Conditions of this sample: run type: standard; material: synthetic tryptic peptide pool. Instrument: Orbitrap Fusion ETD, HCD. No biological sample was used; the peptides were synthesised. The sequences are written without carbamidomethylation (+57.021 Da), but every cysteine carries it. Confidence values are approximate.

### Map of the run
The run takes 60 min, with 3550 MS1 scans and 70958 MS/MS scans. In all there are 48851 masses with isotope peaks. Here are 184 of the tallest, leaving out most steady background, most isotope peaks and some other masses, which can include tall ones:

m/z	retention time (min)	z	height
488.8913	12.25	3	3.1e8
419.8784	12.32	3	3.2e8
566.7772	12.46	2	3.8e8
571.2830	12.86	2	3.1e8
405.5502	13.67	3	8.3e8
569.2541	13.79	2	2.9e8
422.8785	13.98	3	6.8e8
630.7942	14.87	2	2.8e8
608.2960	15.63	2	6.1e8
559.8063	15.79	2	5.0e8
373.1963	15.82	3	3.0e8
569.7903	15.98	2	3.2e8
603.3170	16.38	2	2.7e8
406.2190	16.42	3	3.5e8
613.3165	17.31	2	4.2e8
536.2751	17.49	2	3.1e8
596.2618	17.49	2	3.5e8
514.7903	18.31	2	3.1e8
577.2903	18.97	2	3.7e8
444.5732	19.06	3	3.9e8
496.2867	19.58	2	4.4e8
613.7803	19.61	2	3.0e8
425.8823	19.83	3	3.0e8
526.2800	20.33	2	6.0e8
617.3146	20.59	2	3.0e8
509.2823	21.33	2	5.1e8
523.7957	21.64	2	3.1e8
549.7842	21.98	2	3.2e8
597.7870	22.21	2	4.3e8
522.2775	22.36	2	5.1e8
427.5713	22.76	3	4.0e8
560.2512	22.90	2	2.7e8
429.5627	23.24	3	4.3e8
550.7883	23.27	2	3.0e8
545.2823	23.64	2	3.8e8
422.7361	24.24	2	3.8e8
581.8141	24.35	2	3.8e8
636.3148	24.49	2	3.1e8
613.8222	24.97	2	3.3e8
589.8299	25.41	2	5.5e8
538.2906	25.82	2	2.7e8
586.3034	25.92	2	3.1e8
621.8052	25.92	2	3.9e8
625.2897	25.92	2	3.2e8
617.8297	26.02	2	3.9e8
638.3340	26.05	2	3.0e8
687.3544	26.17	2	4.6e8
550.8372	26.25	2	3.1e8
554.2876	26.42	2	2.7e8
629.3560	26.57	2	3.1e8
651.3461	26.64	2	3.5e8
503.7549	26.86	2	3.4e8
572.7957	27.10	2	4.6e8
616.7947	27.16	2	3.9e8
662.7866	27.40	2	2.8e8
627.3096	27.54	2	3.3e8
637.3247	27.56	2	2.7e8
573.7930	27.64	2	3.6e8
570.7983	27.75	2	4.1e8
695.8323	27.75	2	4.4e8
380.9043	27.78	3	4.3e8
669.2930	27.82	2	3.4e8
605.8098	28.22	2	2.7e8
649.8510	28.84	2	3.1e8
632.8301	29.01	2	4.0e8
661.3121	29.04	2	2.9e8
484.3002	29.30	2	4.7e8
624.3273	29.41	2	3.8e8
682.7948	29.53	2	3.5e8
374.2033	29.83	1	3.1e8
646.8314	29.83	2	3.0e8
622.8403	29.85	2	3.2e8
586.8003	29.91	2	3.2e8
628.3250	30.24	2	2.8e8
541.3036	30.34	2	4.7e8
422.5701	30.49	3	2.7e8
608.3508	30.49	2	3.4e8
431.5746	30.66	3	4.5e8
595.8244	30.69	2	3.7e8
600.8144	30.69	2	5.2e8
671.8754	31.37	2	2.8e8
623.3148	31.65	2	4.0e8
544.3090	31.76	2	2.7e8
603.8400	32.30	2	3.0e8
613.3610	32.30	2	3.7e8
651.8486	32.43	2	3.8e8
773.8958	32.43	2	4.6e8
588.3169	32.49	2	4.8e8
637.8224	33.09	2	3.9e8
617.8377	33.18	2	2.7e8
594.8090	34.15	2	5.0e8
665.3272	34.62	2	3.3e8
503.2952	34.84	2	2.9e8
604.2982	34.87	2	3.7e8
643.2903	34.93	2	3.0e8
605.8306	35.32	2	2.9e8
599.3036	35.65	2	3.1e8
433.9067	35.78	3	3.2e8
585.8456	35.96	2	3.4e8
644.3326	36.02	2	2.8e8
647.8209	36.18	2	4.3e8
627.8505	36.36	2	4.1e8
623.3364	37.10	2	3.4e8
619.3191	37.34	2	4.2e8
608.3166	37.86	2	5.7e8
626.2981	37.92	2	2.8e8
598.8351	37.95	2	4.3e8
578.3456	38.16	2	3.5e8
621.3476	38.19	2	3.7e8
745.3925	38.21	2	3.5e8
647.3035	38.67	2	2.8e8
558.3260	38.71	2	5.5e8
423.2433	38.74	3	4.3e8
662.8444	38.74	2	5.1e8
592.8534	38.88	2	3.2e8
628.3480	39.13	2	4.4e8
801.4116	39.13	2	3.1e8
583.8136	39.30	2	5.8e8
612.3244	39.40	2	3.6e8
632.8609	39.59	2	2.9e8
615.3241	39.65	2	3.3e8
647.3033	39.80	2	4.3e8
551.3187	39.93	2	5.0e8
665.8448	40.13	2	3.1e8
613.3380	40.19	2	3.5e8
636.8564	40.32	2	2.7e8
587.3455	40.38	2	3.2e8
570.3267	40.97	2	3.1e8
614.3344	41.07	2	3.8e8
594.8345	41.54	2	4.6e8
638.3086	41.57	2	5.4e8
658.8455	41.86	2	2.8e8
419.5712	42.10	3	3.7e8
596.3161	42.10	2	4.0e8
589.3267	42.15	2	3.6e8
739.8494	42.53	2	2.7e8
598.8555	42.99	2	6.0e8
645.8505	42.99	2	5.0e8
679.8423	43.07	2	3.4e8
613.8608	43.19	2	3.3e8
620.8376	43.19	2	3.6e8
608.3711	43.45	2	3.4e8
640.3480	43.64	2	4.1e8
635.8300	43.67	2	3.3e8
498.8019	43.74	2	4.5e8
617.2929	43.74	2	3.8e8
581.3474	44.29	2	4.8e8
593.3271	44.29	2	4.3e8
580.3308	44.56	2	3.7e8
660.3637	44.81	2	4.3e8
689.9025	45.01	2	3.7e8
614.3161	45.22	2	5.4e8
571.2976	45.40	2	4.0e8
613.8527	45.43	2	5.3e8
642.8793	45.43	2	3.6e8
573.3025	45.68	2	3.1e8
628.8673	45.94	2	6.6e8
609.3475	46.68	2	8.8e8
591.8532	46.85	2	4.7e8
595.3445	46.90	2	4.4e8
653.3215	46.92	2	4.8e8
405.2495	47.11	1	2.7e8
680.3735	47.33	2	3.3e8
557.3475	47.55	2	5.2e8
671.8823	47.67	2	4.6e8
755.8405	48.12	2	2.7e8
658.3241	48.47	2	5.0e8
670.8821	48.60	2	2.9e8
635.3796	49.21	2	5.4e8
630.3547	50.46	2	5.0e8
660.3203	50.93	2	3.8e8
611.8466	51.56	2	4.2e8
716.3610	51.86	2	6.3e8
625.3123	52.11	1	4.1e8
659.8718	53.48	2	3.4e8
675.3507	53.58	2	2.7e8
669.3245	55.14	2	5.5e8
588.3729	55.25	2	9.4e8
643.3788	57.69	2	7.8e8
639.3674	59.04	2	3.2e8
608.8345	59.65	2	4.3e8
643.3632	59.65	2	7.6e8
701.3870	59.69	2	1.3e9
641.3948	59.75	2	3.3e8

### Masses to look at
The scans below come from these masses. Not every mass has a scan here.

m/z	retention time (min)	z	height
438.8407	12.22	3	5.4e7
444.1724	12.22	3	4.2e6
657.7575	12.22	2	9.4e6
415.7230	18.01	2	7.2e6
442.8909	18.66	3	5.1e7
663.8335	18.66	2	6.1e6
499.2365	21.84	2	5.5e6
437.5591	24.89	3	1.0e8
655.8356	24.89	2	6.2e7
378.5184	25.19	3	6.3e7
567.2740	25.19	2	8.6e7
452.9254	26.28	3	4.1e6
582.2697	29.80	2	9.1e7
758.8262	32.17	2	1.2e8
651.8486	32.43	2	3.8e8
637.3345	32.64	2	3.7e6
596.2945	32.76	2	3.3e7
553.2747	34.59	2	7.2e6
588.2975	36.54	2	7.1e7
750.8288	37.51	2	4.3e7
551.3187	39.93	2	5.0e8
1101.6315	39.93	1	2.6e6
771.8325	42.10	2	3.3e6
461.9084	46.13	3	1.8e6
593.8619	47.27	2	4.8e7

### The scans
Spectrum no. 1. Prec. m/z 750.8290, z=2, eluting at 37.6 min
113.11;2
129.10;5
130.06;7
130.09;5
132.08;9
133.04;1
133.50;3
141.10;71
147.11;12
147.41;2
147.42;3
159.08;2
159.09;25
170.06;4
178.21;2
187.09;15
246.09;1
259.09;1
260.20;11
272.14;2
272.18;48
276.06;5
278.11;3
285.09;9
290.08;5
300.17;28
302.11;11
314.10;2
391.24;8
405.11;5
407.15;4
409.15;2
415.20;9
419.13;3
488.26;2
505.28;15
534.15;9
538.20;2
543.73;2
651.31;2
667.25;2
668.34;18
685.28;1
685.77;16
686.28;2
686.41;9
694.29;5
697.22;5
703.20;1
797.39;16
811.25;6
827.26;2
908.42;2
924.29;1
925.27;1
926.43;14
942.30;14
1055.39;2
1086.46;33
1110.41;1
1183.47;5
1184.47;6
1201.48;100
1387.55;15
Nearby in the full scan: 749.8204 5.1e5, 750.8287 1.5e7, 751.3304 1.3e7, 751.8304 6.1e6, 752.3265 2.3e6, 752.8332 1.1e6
Marked peaks:
* 1201.48 = y9+
* 272.18 = a2+
* 1086.46 = y8+
* 300.17 = b2+
* 159.09 = Imm-W
* 668.34 = y5+
* 797.39 = y6+
* 685.77 = y10-NH3++
* 1387.55 = y10+
* 505.28 = y4+
* 926.43 = y7+
* 147.11 = y1+
* 302.11 = internal-WD
* 260.20 = y2+
* 415.20 = b3+
* 534.15 = internal-DCEE
* 391.24 = y3+
* 1184.47 = y9-NH3+
* 130.09 = y1-NH3+
* 276.06 = internal-DC
* 1183.47 = y9-H2O+
* 129.10 = y1-H2O+
* 405.11 = internal-DCE
* 694.29 = y10++
* 290.08 = internal-CE
* 407.15 = internal-EYN
* 278.11 = internal-YN
* 419.13 = internal-CEE
* 409.15 = internal-YNM
* 651.31 = y5-NH3+
* 538.20 = internal-EYNM
* 543.73 = y8++
* 908.42 = y7-H2O+
* 686.28 = y10-NH3++ isotope
* 488.26 = y4-NH3+
* 1110.41 = b8+
* 246.09 = internal-NM
* 133.04 = Imm-C(cam)
* 685.28 = y10-H2O++
* 259.09 = internal-EE
Peptide: IWDCEEYNMIK, probability 99%

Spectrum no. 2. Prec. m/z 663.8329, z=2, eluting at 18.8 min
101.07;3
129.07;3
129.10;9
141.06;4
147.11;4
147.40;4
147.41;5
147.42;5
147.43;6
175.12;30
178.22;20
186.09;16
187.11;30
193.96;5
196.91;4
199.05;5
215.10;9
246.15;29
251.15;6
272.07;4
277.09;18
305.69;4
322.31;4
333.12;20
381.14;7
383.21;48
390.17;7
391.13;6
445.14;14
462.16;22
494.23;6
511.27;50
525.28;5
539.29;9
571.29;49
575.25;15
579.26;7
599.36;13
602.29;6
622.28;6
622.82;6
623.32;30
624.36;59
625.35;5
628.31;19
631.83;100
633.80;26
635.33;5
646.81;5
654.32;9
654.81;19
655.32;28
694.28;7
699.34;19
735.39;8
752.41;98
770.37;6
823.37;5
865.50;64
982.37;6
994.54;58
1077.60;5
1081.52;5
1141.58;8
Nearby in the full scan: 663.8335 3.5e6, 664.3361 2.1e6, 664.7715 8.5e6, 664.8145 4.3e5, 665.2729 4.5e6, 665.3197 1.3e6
Marked peaks:
* 631.83 = parent-CH4SO++
* 752.41 = y6+
* 865.50 = y7+
* 624.36 = y5+
* 994.54 = y8+
* 511.27 = y4+
* 571.29 = y9++
* 383.21 = y3+
* 175.12 = y1+
* 246.15 = y2+
* 655.32 = parent-NH3++
* 462.16 = b4+
* 333.12 = b3+
* 628.31 = y10++
* 277.09 = internal-M[+15.9949]E
* 186.09 = b2+
* 575.25 = b5+
* 445.14 = b4-NH3+
* 539.29 = y9-CH4SO++
* 735.39 = y6-NH3+
* 1141.58 = y9+
* 390.17 = internal-M[+15.9949]EL
* 391.13 = internal-NM[+15.9949]E
* 625.35 = y5+ isotope
* 1081.52 = b9+
* 101.07 = Imm-Q
Peptide: ANM[+15.9949]ELQLQHAR, probability 99%

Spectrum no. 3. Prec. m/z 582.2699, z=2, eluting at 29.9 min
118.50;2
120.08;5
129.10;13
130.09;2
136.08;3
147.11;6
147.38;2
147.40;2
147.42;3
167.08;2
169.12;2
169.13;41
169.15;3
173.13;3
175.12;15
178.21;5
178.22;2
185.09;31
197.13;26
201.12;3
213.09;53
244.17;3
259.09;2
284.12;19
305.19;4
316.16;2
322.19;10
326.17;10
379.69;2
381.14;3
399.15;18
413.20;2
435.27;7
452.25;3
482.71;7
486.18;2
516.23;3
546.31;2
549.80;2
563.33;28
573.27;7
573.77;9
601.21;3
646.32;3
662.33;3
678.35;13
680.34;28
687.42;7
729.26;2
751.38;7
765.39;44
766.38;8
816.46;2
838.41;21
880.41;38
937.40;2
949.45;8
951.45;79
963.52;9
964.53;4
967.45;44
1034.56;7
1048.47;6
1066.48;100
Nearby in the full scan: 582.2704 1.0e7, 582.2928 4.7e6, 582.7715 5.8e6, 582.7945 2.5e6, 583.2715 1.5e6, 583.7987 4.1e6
Marked peaks:
* 1066.48 = y9+
* 951.45 = y8+
* 213.09 = b2+
* 765.39 = y6+
* 880.41 = y7+
* 185.09 = a2+
* 563.33 = y4+
* 284.12 = b3+
* 399.15 = b4+
* 175.12 = y1+
* 678.35 = y5+
* 322.19 = y2+
* 573.77 = parent-H2O++ isotope
* 766.38 = y6+ isotope
* 573.27 = parent-H2O++
* 435.27 = y3+
* 1048.47 = y9-H2O+
* 120.08 = Imm-F
* 601.21 = b6+
* 381.14 = b4-H2O+
* 546.31 = y4-NH3+
* 729.26 = b7+
* 486.18 = b5+
Peptide: PDADSDQLFR, probability 99%

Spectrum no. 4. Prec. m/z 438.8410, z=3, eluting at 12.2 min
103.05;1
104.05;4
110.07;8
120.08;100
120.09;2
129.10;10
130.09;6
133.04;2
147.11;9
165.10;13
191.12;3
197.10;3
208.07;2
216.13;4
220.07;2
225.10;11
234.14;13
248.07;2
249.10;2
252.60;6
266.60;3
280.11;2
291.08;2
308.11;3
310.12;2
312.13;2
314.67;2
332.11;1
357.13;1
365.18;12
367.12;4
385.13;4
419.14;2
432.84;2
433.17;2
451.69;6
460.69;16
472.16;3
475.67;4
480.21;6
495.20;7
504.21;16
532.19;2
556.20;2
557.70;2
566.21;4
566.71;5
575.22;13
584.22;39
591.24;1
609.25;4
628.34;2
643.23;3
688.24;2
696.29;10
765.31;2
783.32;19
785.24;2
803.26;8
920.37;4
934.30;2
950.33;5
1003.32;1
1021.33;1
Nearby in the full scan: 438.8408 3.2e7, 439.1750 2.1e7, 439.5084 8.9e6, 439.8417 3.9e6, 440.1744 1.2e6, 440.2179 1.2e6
Marked peaks:
* 120.08 = Imm-F
* 584.22 = y10++
* 783.32 = y7+
* 504.21 = y9++
* 460.69 = y8++
* 575.22 = y10-H2O++
* 234.14 = y2+
* 365.18 = y3+
* 225.10 = internal-SH
* 696.29 = y6+
* 129.10 = y1-H2O+
* 147.11 = y1+
* 110.07 = Imm-H
* 495.20 = y9-H2O++
* 130.09 = y1-NH3+
* 451.69 = y8-H2O++
* 480.21 = y4+
* 950.33 = b8+
* 104.05 = Imm-M
* 216.13 = y2-H2O+
* 609.25 = y5+
* 385.13 = internal-CSH
* 920.37 = y8+
* 475.67 = b8++
* 367.12 = internal-CSH-H2O
* 266.60 = b4++
* 308.11 = b2+
* 472.16 = internal-CSHS
* 197.10 = internal-SH-CO
* 220.07 = internal-CS-CO
* 765.31 = y7-H2O+
* 532.19 = b4+
* 310.12 = b5++
* 433.17 = parent-H2O+++ isotope
* 248.07 = internal-CS
* 280.11 = a2+
* 432.84 = parent-H2O+++
* 312.13 = internal-SHS
* 133.04 = Imm-C(cam)
* 419.14 = internal-SSED
* 332.11 = internal-SED
* 591.24 = y5-H2O+
Peptide: FCSHSSEDMSK, probability 99%

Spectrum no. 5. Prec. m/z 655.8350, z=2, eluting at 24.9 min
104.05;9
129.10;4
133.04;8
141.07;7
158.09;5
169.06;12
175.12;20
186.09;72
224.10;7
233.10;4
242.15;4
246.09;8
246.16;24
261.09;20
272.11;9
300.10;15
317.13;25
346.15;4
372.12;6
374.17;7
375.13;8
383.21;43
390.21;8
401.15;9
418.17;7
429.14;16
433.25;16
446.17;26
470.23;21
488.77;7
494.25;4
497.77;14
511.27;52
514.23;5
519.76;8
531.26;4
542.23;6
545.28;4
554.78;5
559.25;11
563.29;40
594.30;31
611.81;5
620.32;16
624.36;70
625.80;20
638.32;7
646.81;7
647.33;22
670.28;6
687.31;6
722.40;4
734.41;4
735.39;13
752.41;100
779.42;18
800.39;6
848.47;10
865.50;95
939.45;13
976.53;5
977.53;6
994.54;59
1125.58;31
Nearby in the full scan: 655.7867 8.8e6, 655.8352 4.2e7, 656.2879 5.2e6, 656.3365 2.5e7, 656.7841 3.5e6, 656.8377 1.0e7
Against scan 2, the neutral mass is about 16.00 Da lighter. Recurring here: scan 2's y1+, y2+, y3+, y4+, y5+, y6+, y7+ and y8+. Shifted by that mass, divided by the ion's charge: that scan's b3+ to 317.13, b4+ to 446.17, b5+ to 559.25, y9+ to 1125.58, y9++ to 563.29.
Marked peaks:
* 752.41 = y6+
* 865.50 = y7+
* 186.09 = b2+
* 624.36 = y5+
* 994.54 = y8+
* 511.27 = y4+
* 383.21 = y3+
* 563.29 = y9++
* 1125.58 = y9+
* 446.17 = b4+
* 317.13 = b3+
* 246.16 = y2+
* 647.33 = parent-NH3++
* 175.12 = y1+
* 261.09 = internal-ME
* 429.14 = b4-NH3+
* 433.25 = y7++
* 620.32 = y10++
* 300.10 = b3-NH3+
* 497.77 = y8++
* 735.39 = y6-NH3+
* 169.06 = b2-NH3+
* 559.25 = b5+
* 848.47 = y7-NH3+
* 104.05 = Imm-M
* 375.13 = internal-NME
* 246.09 = internal-NM
* 374.17 = internal-MEL
* 418.17 = a4+
* 488.77 = y8-H2O++
* 542.23 = b5-NH3+
* 670.28 = b6-NH3+
* 687.31 = b6+
* 800.39 = b7+
* 611.81 = y10-NH3++
* 976.53 = y8-H2O+
* 554.78 = y9-NH3++
* 158.09 = a2+
* 494.25 = y4-NH3+
* 242.15 = internal-LQ
* 233.10 = internal-ME-CO
* 531.26 = a5+
Peptide: ANMELQLQHAR, probability 99%

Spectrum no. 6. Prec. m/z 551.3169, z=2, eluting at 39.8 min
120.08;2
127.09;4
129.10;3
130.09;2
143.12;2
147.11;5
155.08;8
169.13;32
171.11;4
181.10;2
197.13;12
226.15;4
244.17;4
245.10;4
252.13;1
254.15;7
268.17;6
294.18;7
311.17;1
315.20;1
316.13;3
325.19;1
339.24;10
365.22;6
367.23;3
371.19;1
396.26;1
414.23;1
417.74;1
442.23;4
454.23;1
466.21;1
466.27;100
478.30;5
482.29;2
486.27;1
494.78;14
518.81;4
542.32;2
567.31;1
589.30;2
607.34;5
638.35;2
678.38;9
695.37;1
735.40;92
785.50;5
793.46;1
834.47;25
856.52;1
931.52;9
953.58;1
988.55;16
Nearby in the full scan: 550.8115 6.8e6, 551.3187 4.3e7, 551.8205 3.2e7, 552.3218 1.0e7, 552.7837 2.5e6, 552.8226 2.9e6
Marked peaks:
* 466.27 = y9++
* 735.40 = y7+
* 169.13 = internal-PV-CO
* 834.47 = y8+
* 988.55 = y10+
* 494.78 = y10++
* 197.13 = internal-PV
* 339.24 = a4+
* 931.52 = y9+
* 678.38 = y6+
* 155.08 = internal-GP
* 294.18 = y2+
* 254.15 = internal-GPV
* 268.17 = b3+
* 365.22 = y3+
* 478.30 = y4+
* 607.34 = y5+
* 147.11 = y1+
* 127.09 = internal-GP-CO
* 171.11 = b2+
* 367.23 = b4+
* 129.10 = y1-H2O+
* 143.12 = a2+
* 120.08 = Imm-F
* 130.09 = y1-NH3+
* 325.19 = internal-PVGA
* 311.17 = internal-GPVG
* 371.19 = internal-GAEL
* 417.74 = y8++
* 454.23 = internal-PVGAE
* 486.27 = y10-NH3++
* 567.31 = internal-PVGAEL
Peptide: LGPVGAELAFK, probability 99%

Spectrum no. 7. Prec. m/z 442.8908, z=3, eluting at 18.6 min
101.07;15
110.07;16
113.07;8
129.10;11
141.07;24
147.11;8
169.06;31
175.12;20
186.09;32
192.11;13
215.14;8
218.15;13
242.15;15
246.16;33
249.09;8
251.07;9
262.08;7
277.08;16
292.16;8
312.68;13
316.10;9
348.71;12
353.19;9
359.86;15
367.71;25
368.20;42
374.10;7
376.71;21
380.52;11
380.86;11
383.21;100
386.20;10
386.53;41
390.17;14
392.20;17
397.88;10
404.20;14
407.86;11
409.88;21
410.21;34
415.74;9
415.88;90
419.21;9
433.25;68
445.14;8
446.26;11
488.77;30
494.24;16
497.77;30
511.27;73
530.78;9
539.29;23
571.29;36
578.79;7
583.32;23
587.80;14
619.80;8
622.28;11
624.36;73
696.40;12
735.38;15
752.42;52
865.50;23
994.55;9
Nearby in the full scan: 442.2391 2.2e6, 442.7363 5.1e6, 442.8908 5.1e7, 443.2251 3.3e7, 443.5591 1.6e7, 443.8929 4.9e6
The same neutral mass as scan 2, at another charge and at about the same time. The peaks in common include scan 2's y2+, y3+, y4+, y5+, y6+, y7+, y8+ and y9++.
Marked peaks:
* 383.21 = y3+
* 511.27 = y4+
* 624.36 = y5+
* 433.25 = y7++
* 752.42 = y6+
* 368.20 = y6-NH3++
* 571.29 = y9++
* 246.16 = y2+
* 186.09 = b2+
* 169.06 = b2-NH3+
* 488.77 = y8-H2O++
* 497.77 = y8++
* 865.50 = y7+
* 539.29 = y9-CH4SO++
* 376.71 = y6++
* 175.12 = y1+
* 110.07 = Imm-H
* 277.08 = internal-M[+15.9949]E
* 101.07 = Imm-Q
* 242.15 = internal-LQ
* 390.17 = internal-M[+15.9949]EL
* 192.11 = y3++
* 312.68 = y5++
* 419.21 = y10+++
* 994.55 = y8+
* 316.10 = b3-NH3+
* 249.09 = internal-M[+15.9949]E-CO
* 619.80 = y10-NH3++
* 445.14 = b4-NH3+
* 262.08 = internal-NM[+15.9949]
Peptide: ANM[+15.9949]ELQLQHAR, probability 99%

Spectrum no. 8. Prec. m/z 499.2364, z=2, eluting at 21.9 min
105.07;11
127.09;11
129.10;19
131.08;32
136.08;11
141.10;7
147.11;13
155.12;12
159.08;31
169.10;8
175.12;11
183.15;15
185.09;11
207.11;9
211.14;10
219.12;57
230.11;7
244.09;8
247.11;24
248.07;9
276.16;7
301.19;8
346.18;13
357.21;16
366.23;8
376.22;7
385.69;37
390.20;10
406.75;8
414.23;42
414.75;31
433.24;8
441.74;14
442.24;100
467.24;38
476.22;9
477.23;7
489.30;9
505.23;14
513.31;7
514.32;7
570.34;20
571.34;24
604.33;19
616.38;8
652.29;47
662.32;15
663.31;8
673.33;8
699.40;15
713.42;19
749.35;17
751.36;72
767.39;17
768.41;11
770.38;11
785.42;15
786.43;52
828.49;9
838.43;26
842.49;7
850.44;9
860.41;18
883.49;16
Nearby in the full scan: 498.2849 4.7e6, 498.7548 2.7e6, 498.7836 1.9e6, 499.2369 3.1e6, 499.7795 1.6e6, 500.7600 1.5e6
Marked peaks:
* 751.36 = y6+
* 219.12 = a2+
* 652.29 = y5+
* 467.24 = parent-CH4SO++
* 247.11 = b2+
* 129.10 = y1-H2O+
* 505.23 = y4+
* 346.18 = b3+
* 147.11 = y1+
* 390.20 = y3+
* 476.22 = internal-VFDN
* 850.44 = y7+
Peptide: M[+15.9949]VVFDNEK, probability 99%

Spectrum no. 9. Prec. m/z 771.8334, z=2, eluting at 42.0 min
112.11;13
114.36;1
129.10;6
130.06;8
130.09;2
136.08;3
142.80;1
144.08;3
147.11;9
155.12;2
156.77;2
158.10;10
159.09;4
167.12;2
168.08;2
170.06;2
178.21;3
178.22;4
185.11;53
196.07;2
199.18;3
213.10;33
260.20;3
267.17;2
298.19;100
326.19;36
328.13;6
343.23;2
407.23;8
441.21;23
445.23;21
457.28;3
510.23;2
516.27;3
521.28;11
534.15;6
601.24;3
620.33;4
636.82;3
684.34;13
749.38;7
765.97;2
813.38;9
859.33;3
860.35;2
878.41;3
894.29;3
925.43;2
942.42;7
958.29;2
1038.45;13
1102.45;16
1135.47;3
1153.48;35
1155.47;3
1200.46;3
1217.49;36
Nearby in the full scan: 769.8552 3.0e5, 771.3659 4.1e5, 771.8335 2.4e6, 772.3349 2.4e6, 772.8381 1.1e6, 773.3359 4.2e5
Marked peaks:
* 298.19 = a2+
* 326.19 = b2+
* 1217.49 = y9+
* 1153.48 = y9-CH4SO+
* 441.21 = b3+
* 1102.45 = y8+
* 684.34 = y5+
* 1038.45 = y8-CH4SO+
* 112.11 = a1+
* 521.28 = y4+
* 147.11 = y1+
* 813.38 = y6+
* 407.23 = y3+
* 942.42 = y7+
* 749.38 = y6-CH4SO+
* 534.15 = internal-DCEE
* 129.10 = y1-H2O+
* 620.33 = y5-CH4SO+
* 159.09 = Imm-W
* 457.28 = y4-CH4SO+
* 859.33 = b6+
* 1200.46 = y9-NH3+
* 601.24 = b4+
* 260.20 = y2+
* 878.41 = y7-CH4SO+
* 136.08 = Imm-Y
* 130.09 = y1-NH3+
* 343.23 = y3-CH4SO+
Peptide: [+26.0157]-IWDCEEYNM[+15.9949]IK, probability 80%

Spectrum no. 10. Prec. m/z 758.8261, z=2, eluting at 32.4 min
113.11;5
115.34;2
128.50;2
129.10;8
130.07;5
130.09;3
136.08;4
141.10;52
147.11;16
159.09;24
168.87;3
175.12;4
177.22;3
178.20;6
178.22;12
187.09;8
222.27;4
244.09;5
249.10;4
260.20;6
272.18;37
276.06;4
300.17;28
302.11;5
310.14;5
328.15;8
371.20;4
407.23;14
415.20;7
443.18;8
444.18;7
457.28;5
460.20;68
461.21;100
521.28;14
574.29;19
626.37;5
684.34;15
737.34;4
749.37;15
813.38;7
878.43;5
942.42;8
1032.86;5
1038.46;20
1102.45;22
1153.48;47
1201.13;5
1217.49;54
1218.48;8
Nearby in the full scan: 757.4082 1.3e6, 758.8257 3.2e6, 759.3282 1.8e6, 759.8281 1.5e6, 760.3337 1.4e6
Against scan 1, this peptide measures about 15.99 Da heavier. Shared peaks include that scan's b2+, b3+, y1+ and y2+. Shifted by that mass: scan 1's y3+ to 407.23, y4+ to 521.28, y5+ to 684.34, y6+ to 813.38, y7+ to 942.42.
Marked peaks:
* 1217.49 = y9+
* 1153.48 = y9-CH4SO+
* 272.18 = a2+
* 300.17 = b2+
* 159.09 = Imm-W
* 1102.45 = y8+
* 1038.46 = y8-CH4SO+
* 147.11 = y1+
* 684.34 = y5+
* 521.28 = y4+
* 407.23 = y3+
* 1218.48 = y9+ isotope
* 129.10 = y1-H2O+
* 942.42 = y7+
* 813.38 = y6+
* 415.20 = b3+
* 260.20 = y2+
* 878.43 = y7-CH4SO+
* 457.28 = y4-CH4SO+
* 136.08 = Imm-Y
* 130.09 = y1-NH3+
Peptide: IWDCEEYNM[+15.9949]IK, probability 99%

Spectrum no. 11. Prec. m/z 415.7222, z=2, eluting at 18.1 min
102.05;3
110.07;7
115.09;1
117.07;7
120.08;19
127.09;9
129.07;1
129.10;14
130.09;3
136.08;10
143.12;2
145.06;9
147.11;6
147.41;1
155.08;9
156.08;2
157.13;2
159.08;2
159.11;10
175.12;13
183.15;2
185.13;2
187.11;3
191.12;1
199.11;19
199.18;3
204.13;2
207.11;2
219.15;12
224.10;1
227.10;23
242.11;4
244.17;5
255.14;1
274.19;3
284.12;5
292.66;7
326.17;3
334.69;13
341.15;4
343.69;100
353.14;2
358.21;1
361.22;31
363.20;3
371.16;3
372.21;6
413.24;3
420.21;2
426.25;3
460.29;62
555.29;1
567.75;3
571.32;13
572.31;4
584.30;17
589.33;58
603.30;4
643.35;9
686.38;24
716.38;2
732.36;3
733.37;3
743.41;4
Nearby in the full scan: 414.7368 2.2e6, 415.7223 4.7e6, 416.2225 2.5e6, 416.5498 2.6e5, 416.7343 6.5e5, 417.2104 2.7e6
Marked peaks:
* 343.69 = y6++
* 460.29 = y4+
* 589.33 = y5+
* 361.22 = y3+
* 686.38 = y6+
* 227.10 = internal-PE
* 199.11 = internal-PE-CO
* 175.12 = y1+
* 334.69 = y6-H2O++
* 571.32 = y5-H2O+
* 159.11 = internal-VS-CO
* 127.09 = internal-GP-CO
* 145.06 = b2+
* 155.08 = internal-GP
* 117.07 = a2+
* 372.21 = y7++
* 284.12 = internal-GPE
* 242.11 = b3+
* 743.41 = y7+
* 572.31 = y5-H2O+ isotope
* 363.20 = y7-H2O++
* 187.11 = internal-VS
* 274.19 = y2+
* 326.17 = internal-PEV
* 102.05 = Imm-E
* 371.16 = b4+
* 353.14 = b4-H2O+
* 224.10 = b3-H2O+
Peptide: SGPEVSVR, probability 99%

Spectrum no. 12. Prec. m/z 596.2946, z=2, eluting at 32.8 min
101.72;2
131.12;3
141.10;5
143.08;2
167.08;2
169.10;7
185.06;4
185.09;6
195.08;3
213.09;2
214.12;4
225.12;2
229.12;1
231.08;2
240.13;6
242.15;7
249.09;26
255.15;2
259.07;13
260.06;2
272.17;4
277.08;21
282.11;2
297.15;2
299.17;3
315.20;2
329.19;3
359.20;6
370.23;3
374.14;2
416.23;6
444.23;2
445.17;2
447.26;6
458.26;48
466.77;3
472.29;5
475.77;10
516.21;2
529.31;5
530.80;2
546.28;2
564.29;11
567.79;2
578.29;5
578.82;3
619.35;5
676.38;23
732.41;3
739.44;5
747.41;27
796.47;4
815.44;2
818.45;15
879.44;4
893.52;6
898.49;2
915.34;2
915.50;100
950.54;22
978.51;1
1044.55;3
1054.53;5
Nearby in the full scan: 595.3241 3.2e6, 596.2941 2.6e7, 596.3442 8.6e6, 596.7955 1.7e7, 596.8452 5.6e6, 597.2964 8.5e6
Marked peaks:
* 915.50 = y9+
* 458.26 = y9++
* 747.41 = y7+
* 249.09 = a2+
* 676.38 = y6+
* 277.08 = b2+
* 818.45 = y8+
* 259.07 = b2-H2O+
* 564.29 = parent-CH4SO++
* 169.10 = internal-PA
* 185.09 = internal-SP
* 359.20 = y3+
* 240.13 = internal-PAA
* 472.29 = y4+
* 619.35 = y5+
* 141.10 = internal-PA-CO
* 272.17 = y2+
* 1044.55 = y10+
* 374.14 = b3+
* 445.17 = b4+
* 255.15 = y2-NH3+
* 444.23 = internal-PAAGF
* 516.21 = b5+
* 167.08 = internal-SP-H2O
* 297.15 = internal-PAAG
* 143.08 = internal-AA
* 213.09 = b2-CH4SO+
Peptide: M[+15.9949]EPAAGFLSPR, probability 99%

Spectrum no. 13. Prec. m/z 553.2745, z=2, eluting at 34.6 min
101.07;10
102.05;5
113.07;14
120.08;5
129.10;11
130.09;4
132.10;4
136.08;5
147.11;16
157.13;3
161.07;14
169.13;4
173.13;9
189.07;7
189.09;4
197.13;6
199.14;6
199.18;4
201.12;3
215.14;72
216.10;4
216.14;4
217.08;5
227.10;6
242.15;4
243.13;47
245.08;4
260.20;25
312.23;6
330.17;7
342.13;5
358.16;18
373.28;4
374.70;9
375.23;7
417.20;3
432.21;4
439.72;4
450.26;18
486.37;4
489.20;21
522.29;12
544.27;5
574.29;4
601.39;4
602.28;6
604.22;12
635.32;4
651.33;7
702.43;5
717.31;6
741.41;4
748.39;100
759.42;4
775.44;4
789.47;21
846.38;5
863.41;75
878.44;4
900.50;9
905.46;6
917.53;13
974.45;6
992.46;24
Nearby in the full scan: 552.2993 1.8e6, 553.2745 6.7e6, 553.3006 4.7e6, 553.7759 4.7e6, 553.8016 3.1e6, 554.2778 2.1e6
Marked peaks:
* 748.39 = y6+
* 863.41 = y7+
* 215.14 = a2+
* 243.13 = b2+
* 260.20 = y2+
* 992.46 = y8+
* 489.20 = internal-DPEF
* 358.16 = b3+
* 147.11 = y1+
* 522.29 = y4+
* 129.10 = y1-H2O+
* 374.70 = y6++
* 375.23 = y3+
* 330.17 = a3+
* 651.33 = y5+
* 974.45 = y8-H2O+
* 602.28 = internal-PEFDI
* 227.10 = internal-PE
* 544.27 = parent-H2O++
* 342.13 = internal-EDP
* 102.05 = Imm-E
* 217.08 = internal-ED-CO
* 120.08 = Imm-F
* 432.21 = y7++
* 216.14 = a2+ isotope
* 245.08 = internal-ED
* 130.09 = y1-NH3+
Peptide: LEDPEFDIK, probability 99%

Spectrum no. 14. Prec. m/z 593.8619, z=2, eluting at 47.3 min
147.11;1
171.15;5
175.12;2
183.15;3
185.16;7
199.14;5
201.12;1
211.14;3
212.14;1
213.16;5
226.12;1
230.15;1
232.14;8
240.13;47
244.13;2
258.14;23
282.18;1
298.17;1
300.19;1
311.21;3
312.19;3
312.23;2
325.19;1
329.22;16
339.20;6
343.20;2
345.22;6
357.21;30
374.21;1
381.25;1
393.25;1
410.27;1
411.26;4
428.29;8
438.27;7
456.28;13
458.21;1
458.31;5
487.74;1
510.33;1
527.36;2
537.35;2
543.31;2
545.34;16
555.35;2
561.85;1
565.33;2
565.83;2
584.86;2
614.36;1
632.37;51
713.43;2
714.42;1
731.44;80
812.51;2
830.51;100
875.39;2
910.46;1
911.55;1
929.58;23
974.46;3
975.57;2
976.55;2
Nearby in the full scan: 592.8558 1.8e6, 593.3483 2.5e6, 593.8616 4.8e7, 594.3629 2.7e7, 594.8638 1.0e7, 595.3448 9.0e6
Marked peaks:
* 830.51 = y8+
* 731.44 = y7+
* 632.37 = y6+
* 240.13 = b3-H2O+
* 357.21 = b4+
* 929.58 = y9+
* 258.14 = b3+
* 329.22 = a4+
* 545.34 = y5+
* 456.28 = b5+
* 232.14 = y2+
* 428.29 = a5+
* 185.16 = internal-LV-CO
* 438.27 = b5-H2O+
* 339.20 = b4-H2O+
* 345.22 = y3+
* 458.31 = y4+
* 199.14 = internal-VV
* 213.16 = internal-LV
* 171.15 = internal-VV-CO
* 175.12 = y1+
* 555.35 = b6+
* 584.86 = parent-H2O++
* 312.23 = internal-LVV
* 527.36 = a6+
* 713.43 = y7-H2O+
* 614.36 = y6-H2O+
* 201.12 = internal-SL
* 282.18 = internal-SLV-H2O
* 300.19 = internal-SLV
* 714.42 = y7-NH3+
* 230.15 = a3+
Peptide: GSLVVVSSLLGR, probability 99%

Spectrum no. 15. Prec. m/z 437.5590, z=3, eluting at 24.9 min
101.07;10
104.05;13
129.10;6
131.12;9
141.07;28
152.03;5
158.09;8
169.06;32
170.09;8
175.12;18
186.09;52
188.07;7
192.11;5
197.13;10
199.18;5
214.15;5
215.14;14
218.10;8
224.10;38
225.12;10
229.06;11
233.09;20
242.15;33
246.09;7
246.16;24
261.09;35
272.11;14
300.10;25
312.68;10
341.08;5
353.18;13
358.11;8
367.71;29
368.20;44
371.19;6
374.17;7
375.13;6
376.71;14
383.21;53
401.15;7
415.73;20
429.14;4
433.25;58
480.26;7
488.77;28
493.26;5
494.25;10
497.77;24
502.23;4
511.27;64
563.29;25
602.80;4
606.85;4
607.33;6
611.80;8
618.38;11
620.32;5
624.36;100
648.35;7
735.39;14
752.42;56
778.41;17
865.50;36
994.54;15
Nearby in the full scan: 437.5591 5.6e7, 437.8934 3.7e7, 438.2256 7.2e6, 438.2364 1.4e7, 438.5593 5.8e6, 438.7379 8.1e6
The same neutral mass as scan 5, at another charge and at about the same time. Recurring here: scan 5's y5+, y6+, y7+, y7++, y8+, y8++, y9++ and y10++.
Marked peaks:
* 624.36 = y5+
* 511.27 = y4+
* 433.25 = y7++
* 752.42 = y6+
* 383.21 = y3+
* 186.09 = b2+
* 368.20 = y6-NH3++
* 865.50 = y7+
* 261.09 = internal-ME
* 242.15 = internal-LQ
* 169.06 = b2-NH3+
* 488.77 = y8-H2O++
* 300.10 = b3-NH3+
* 563.29 = y9++
* 246.16 = y2+
* 497.77 = y8++
* 233.09 = internal-ME-CO
* 175.12 = y1+
* 994.54 = y8+
* 735.39 = y6-NH3+
* 376.71 = y6++
* 353.18 = internal-ELQ-H2O
* 104.05 = Imm-M
* 494.25 = y4-NH3+
* 312.68 = y5++
* 101.07 = Imm-Q
* 158.09 = a2+
* 611.80 = y10-NH3++
* 218.10 = internal-NM-CO
* 246.09 = internal-NM
* 374.17 = internal-MEL
* 375.13 = internal-NME
* 607.33 = y5-NH3+
* 371.19 = internal-ELQ
* 192.11 = y3++
* 214.15 = internal-LQ-CO
* 493.26 = y4-H2O+
* 620.32 = y10++
* 502.23 = internal-MELQ
* 429.14 = b4-NH3+
Peptide: ANMELQLQHAR, probability 99%

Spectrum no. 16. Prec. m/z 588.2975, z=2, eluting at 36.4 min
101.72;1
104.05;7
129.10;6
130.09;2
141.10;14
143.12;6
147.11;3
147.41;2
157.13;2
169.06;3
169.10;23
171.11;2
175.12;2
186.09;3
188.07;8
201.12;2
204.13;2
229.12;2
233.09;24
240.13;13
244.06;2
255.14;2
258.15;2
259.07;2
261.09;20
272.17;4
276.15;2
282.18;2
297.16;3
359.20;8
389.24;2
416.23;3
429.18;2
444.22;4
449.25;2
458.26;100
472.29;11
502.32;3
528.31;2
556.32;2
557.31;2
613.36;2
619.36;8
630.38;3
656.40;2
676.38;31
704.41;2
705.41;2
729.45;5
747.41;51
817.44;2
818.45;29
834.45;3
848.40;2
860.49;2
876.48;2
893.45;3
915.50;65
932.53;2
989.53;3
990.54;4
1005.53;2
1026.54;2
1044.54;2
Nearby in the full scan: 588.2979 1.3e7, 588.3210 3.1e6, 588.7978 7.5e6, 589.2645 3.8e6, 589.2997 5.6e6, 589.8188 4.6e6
Compared with scan 12, this peptide measures about 15.99 Da lighter. Shared peaks include scan 12's y4+, y5+, y6+, y7+, y8+, y9+, y9++ and y10+. Shifted by that mass: that scan's b2+ to 261.09, b4+ to 429.18.
Marked peaks:
* 458.26 = y9++
* 915.50 = y9+
* 747.41 = y7+
* 676.38 = y6+
* 818.45 = y8+
* 233.09 = a2+
* 169.10 = internal-PA
* 261.09 = b2+
* 141.10 = internal-PA-CO
* 240.13 = internal-PAA
* 472.29 = y4+
* 359.20 = y3+
* 619.36 = y5+
* 104.05 = Imm-M
* 444.22 = internal-PAAGF
* 272.17 = y2+
* 297.16 = internal-PAAG
* 557.31 = internal-PAAGFL
* 1044.54 = y10+
* 201.12 = internal-LS
* 449.25 = y9-H2O++
* 175.12 = y1+
* 429.18 = b4+
* 255.14 = y2-NH3+
* 1026.54 = y10-H2O+
Peptide: MEPAAGFLSPR, probability 99%

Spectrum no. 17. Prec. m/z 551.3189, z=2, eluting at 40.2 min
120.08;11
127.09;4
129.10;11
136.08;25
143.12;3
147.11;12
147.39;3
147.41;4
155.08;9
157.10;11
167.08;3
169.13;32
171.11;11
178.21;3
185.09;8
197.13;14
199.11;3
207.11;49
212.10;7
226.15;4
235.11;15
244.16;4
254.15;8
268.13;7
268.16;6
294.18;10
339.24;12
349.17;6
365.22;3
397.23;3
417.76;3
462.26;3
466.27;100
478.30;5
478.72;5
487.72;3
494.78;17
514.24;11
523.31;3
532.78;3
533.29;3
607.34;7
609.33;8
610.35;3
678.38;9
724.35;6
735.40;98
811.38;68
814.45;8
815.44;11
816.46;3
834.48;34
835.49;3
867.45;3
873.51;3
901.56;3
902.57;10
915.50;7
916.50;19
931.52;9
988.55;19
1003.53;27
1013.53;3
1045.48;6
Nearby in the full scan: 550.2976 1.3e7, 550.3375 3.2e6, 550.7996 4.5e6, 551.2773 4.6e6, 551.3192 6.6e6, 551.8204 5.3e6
Same precursor as scan 6 and at about the same time. Shared peaks include scan 6's y5+, y6+, y7+, y8+, y9+, y9++, y10+ and y10++.
Marked peaks:
* 466.27 = y9++
* 735.40 = y7+
* 834.48 = y8+
* 169.13 = internal-PV-CO
* 988.55 = y10+
* 494.78 = y10++
* 197.13 = internal-PV
* 147.11 = y1+
* 157.10 = internal-VG
* 129.10 = y1-H2O+
* 120.08 = Imm-F
* 171.11 = b2+
* 294.18 = y2+
* 155.08 = internal-GP
* 931.52 = y9+
* 678.38 = y6+
* 254.15 = internal-GPV
* 607.34 = y5+
* 268.16 = b3+
* 478.30 = y4+
* 127.09 = internal-GP-CO
* 365.22 = y3+
* 816.46 = y8-H2O+
* 835.49 = y8+ isotope
* 143.12 = a2+
Peptide: LGPVGAELAFK, probability 99%

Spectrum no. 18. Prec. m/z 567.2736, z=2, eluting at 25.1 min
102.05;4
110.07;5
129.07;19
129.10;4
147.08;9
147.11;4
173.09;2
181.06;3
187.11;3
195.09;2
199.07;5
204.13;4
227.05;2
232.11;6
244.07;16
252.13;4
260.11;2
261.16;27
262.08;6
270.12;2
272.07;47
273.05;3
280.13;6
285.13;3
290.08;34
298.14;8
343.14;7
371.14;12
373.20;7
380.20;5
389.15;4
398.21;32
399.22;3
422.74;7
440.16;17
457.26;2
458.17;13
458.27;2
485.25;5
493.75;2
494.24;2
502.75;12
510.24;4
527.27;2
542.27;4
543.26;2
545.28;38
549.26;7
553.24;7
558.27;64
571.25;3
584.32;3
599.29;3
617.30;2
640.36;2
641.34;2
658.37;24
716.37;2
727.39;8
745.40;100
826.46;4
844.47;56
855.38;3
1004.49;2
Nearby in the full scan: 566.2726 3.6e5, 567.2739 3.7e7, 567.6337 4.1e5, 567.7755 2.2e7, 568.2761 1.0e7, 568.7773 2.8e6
Marked peaks:
* 745.40 = y7+
* 558.27 = parent-H2O++
* 844.47 = y8+
* 272.07 = b2-H2O+
* 545.28 = y5+
* 290.08 = b2+
* 398.21 = y4+
* 261.16 = y3+
* 658.37 = y6+
* 458.17 = b4-H2O+
* 371.14 = b3-H2O+
* 502.75 = y9++
* 727.39 = y7-H2O+
* 422.74 = y8++
* 373.20 = y7++
* 262.08 = a2+
* 232.11 = internal-CV-CO
* 485.25 = internal-SLFH
* 380.20 = y4-H2O+
* 110.07 = Imm-H
* 826.46 = y8-H2O+
* 102.05 = a1+
* 204.13 = y2+
* 389.15 = b3+
* 129.10 = y1-H2O+
* 147.11 = y1+
* 285.13 = internal-FH
* 855.38 = b7-H2O+
* 187.11 = y2-NH3+
* 571.25 = b5-H2O+
* 399.22 = y4+ isotope
* 260.11 = internal-CV
* 195.09 = internal-HG
* 1004.49 = y9+
* 494.24 = y9-NH3++
* 641.34 = y6-NH3+
* 493.75 = y9-H2O++
Peptide: ECVSLFHGGK, probability 99%

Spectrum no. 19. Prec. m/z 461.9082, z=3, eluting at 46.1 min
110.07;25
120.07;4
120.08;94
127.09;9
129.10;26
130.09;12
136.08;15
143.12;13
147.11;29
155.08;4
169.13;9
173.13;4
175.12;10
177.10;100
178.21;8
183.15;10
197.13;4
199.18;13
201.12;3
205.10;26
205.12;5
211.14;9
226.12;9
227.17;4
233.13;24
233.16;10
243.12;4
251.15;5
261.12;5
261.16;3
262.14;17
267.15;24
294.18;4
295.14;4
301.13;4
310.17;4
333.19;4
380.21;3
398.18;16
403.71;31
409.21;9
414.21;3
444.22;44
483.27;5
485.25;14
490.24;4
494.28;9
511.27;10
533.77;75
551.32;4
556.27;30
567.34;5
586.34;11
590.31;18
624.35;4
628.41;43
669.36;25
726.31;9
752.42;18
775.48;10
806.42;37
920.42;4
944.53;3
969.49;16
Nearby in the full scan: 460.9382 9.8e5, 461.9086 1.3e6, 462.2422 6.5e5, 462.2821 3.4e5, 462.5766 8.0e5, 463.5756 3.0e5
Marked peaks:
* 177.10 = a2+
* 120.08 = Imm-F
* 533.77 = y8++
* 806.42 = y6+
* 403.71 = y6++
* 556.27 = y4+
* 147.11 = y1+
* 205.10 = b2+
* 129.10 = y1-H2O+
* 110.07 = Imm-H
* 669.36 = y5+
* 233.13 = internal-PY-CO
* 267.15 = internal-FF-CO
* 590.31 = y9++
* 262.14 = y2+
* 398.18 = internal-PYH
* 969.49 = y7+
* 136.08 = Imm-Y
* 485.25 = y7++
* 130.09 = y1-NH3+
* 183.15 = internal-LP-CO
* 233.16 = internal-FL-CO
* 511.27 = internal-LPYH
* 409.21 = y3+
* 211.14 = internal-LP
* 261.12 = internal-PY
* 251.15 = internal-HI
* 301.13 = internal-YH
* 295.14 = internal-FF
* 414.21 = internal-YHI
* 261.16 = internal-FL
Peptide: GFLPYHIFFDK, probability 99%

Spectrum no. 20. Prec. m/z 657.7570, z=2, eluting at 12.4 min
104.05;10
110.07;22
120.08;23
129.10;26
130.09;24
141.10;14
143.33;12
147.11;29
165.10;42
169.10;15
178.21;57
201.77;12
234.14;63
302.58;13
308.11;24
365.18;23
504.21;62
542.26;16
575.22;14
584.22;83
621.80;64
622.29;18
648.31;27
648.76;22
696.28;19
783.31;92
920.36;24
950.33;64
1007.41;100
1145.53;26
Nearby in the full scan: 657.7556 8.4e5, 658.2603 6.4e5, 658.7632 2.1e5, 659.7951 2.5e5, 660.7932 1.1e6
Same neutral mass as scan 4, in a different charge state and at about the same time. Shared peaks include scan 4's b8+, y1+, y2+, y3+, y6+, y7+, y9++ and y10++.
Marked peaks:
* 1007.41 = y9+
* 783.31 = y7+
* 584.22 = y10++
* 950.33 = b8+
* 234.14 = y2+
* 504.21 = y9++
* 147.11 = y1+
* 129.10 = y1-H2O+
* 308.11 = b2+
* 130.09 = y1-NH3+
* 120.08 = Imm-F
* 365.18 = y3+
* 110.07 = Imm-H
* 648.76 = parent-H2O++
* 696.28 = y6+
* 575.22 = y10-H2O++
* 104.05 = Imm-M
Peptide: FCSHSSEDMSK, probability 99%

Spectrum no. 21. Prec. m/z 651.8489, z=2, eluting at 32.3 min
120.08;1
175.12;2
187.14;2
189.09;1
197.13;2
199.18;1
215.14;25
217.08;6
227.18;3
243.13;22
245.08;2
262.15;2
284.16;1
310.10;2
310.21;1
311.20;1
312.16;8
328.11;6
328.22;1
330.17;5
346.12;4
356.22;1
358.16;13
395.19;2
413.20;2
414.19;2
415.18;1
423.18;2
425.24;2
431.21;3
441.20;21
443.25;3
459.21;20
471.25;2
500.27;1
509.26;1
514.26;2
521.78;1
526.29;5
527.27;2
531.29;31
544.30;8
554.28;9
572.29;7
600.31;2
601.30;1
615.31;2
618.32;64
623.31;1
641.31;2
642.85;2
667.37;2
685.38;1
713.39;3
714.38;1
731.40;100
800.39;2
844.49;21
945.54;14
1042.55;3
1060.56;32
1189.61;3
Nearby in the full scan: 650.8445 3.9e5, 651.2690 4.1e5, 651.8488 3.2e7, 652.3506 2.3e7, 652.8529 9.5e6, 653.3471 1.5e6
Marked peaks:
* 731.40 = y7+
* 618.32 = y6+
* 1060.56 = y10+
* 531.29 = y5+
* 215.14 = a2+
* 243.13 = b2+
* 844.49 = y8+
* 441.20 = b4-H2O+
* 459.21 = b4+
* 945.54 = y9+
* 358.16 = b3+
* 554.28 = b5-H2O+
* 544.30 = a5+
* 572.29 = b5+
* 328.11 = internal-EDT-H2O
* 217.08 = internal-DT
* 330.17 = a3+
* 346.12 = internal-EDT
* 443.25 = internal-DTIL
* 431.21 = a4+
* 1189.61 = y11+
* 1042.55 = y10-H2O+
* 713.39 = y7-H2O+
* 227.18 = internal-IL
* 514.26 = y5-NH3+
* 175.12 = y1+
* 600.31 = y6-H2O+
* 245.08 = internal-ED
* 262.15 = y2+
* 642.85 = parent-H2O++
* 667.37 = b6-H2O+
* 328.22 = internal-TIL
* 310.21 = internal-TIL-H2O
* 685.38 = b6+
* 601.30 = y6-NH3+
* 521.78 = y10-H2O++
* 199.18 = internal-IL-CO
* 714.38 = y7-NH3+
* 189.09 = internal-DT-CO
Peptide: LEDTILSPTASR, probability 99%

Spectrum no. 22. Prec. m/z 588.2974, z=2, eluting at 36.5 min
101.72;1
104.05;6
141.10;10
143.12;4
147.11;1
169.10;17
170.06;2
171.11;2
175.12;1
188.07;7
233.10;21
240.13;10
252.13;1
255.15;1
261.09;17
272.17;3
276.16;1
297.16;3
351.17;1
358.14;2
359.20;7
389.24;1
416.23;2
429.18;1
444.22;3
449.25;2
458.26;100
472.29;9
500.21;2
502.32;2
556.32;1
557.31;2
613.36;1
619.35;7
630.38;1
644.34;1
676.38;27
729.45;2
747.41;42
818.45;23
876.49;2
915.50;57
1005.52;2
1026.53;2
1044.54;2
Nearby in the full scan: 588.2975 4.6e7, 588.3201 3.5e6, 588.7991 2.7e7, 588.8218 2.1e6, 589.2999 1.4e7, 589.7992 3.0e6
The same precursor as scan 16 and at about the same time. Recurring here: scan 16's y4+, y5+, y6+, y7+, y8+, y9+, y9++ and y10+.
Marked peaks:
* 458.26 = y9++
* 915.50 = y9+
* 747.41 = y7+
* 676.38 = y6+
* 818.45 = y8+
* 233.10 = a2+
* 261.09 = b2+
* 169.10 = internal-PA
* 240.13 = internal-PAA
* 141.10 = internal-PA-CO
* 472.29 = y4+
* 359.20 = y3+
* 619.35 = y5+
* 104.05 = Imm-M
* 272.17 = y2+
* 444.22 = internal-PAAGF
* 297.16 = internal-PAAG
* 557.31 = internal-PAAGFL
* 449.25 = y9-H2O++
* 500.21 = b5+
* 1044.54 = y10+
* 358.14 = b3+
* 1026.53 = y10-H2O+
* 255.15 = y2-NH3+
* 429.18 = b4+
* 175.12 = y1+
Peptide: MEPAAGFLSPR, probability 99%

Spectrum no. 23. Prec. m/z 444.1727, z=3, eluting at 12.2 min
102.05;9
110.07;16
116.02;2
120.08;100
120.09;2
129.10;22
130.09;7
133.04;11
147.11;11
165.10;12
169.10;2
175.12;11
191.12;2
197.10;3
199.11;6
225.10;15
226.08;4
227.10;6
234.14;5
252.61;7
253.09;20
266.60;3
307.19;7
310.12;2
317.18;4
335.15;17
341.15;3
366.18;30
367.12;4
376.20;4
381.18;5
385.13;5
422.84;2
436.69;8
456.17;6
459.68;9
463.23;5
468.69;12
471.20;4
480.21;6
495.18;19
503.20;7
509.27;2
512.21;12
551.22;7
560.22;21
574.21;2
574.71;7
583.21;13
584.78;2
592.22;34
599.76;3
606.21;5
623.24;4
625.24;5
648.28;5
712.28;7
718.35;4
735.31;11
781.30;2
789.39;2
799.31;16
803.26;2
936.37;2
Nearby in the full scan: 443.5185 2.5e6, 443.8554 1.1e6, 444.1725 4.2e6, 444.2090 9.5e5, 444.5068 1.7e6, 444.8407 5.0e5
Against scan 4, this peptide measures about 16.00 Da heavier. The peaks in common include scan 4's b4++, b5++, y1+ and y2+. Shifted by that mass: that scan's y3+ to 381.18, y5+ to 625.24, y6+ to 712.28, y7+ to 799.31, y8+ to 936.37.
Marked peaks:
* 120.08 = Imm-F
* 592.22 = y10++
* 129.10 = y1-H2O+
* 560.22 = y10-CH4SO++
* 799.31 = y7+
* 110.07 = Imm-H
* 225.10 = internal-SH
* 583.21 = y10-H2O++
* 468.69 = y8++
* 512.21 = y9++
* 735.31 = y7-CH4SO+
* 133.04 = Imm-C(cam)
* 147.11 = y1+
* 102.05 = Imm-E
* 459.68 = y8-H2O++
* 436.69 = y8-CH4SO++
* 712.28 = y6+
* 503.20 = y9-H2O++
* 130.09 = y1-NH3+
* 480.21 = y9-CH4SO++
* 648.28 = y6-CH4SO+
* 385.13 = internal-CSH
* 381.18 = y3+
* 234.14 = y2+
* 625.24 = y5+
* 367.12 = internal-CSH-H2O
* 317.18 = y3-CH4SO+
* 266.60 = b4++
* 197.10 = internal-SH-CO
* 936.37 = y8+
* 310.12 = b5++
* 422.84 = parent-CH4SO+++
* 781.30 = y7-H2O+
Peptide: FCSHSSEDM[+15.9949]SK, probability 99%

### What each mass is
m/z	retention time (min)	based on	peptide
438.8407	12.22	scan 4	FCSHSSEDMSK
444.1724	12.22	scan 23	FCSHSSEDM[+15.9949]SK
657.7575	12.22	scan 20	FCSHSSEDMSK
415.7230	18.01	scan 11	SGPEVSVR
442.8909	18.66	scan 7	ANM[+15.9949]ELQLQHAR
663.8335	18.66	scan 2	ANM[+15.9949]ELQLQHAR
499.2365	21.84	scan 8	M[+15.9949]VVFDNEK
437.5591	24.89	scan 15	ANMELQLQHAR
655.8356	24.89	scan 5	ANMELQLQHAR
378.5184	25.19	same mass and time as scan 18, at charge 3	ECVSLFHGGK
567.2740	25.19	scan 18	ECVSLFHGGK
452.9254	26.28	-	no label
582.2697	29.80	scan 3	PDADSDQLFR
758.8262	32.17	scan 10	IWDCEEYNM[+15.9949]IK
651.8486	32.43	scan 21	LEDTILSPTASR
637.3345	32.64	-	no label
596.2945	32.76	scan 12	M[+15.9949]EPAAGFLSPR
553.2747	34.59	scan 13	LEDPEFDIK
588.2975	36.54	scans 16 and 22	MEPAAGFLSPR
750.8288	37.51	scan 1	IWDCEEYNMIK
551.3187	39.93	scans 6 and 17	LGPVGAELAFK
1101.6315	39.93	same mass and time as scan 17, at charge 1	LGPVGAELAFK
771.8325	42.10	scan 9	[+26.0157]-IWDCEEYNM[+15.9949]IK (uncertain)
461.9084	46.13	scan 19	GFLPYHIFFDK
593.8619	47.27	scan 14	GSLVVVSSLLGR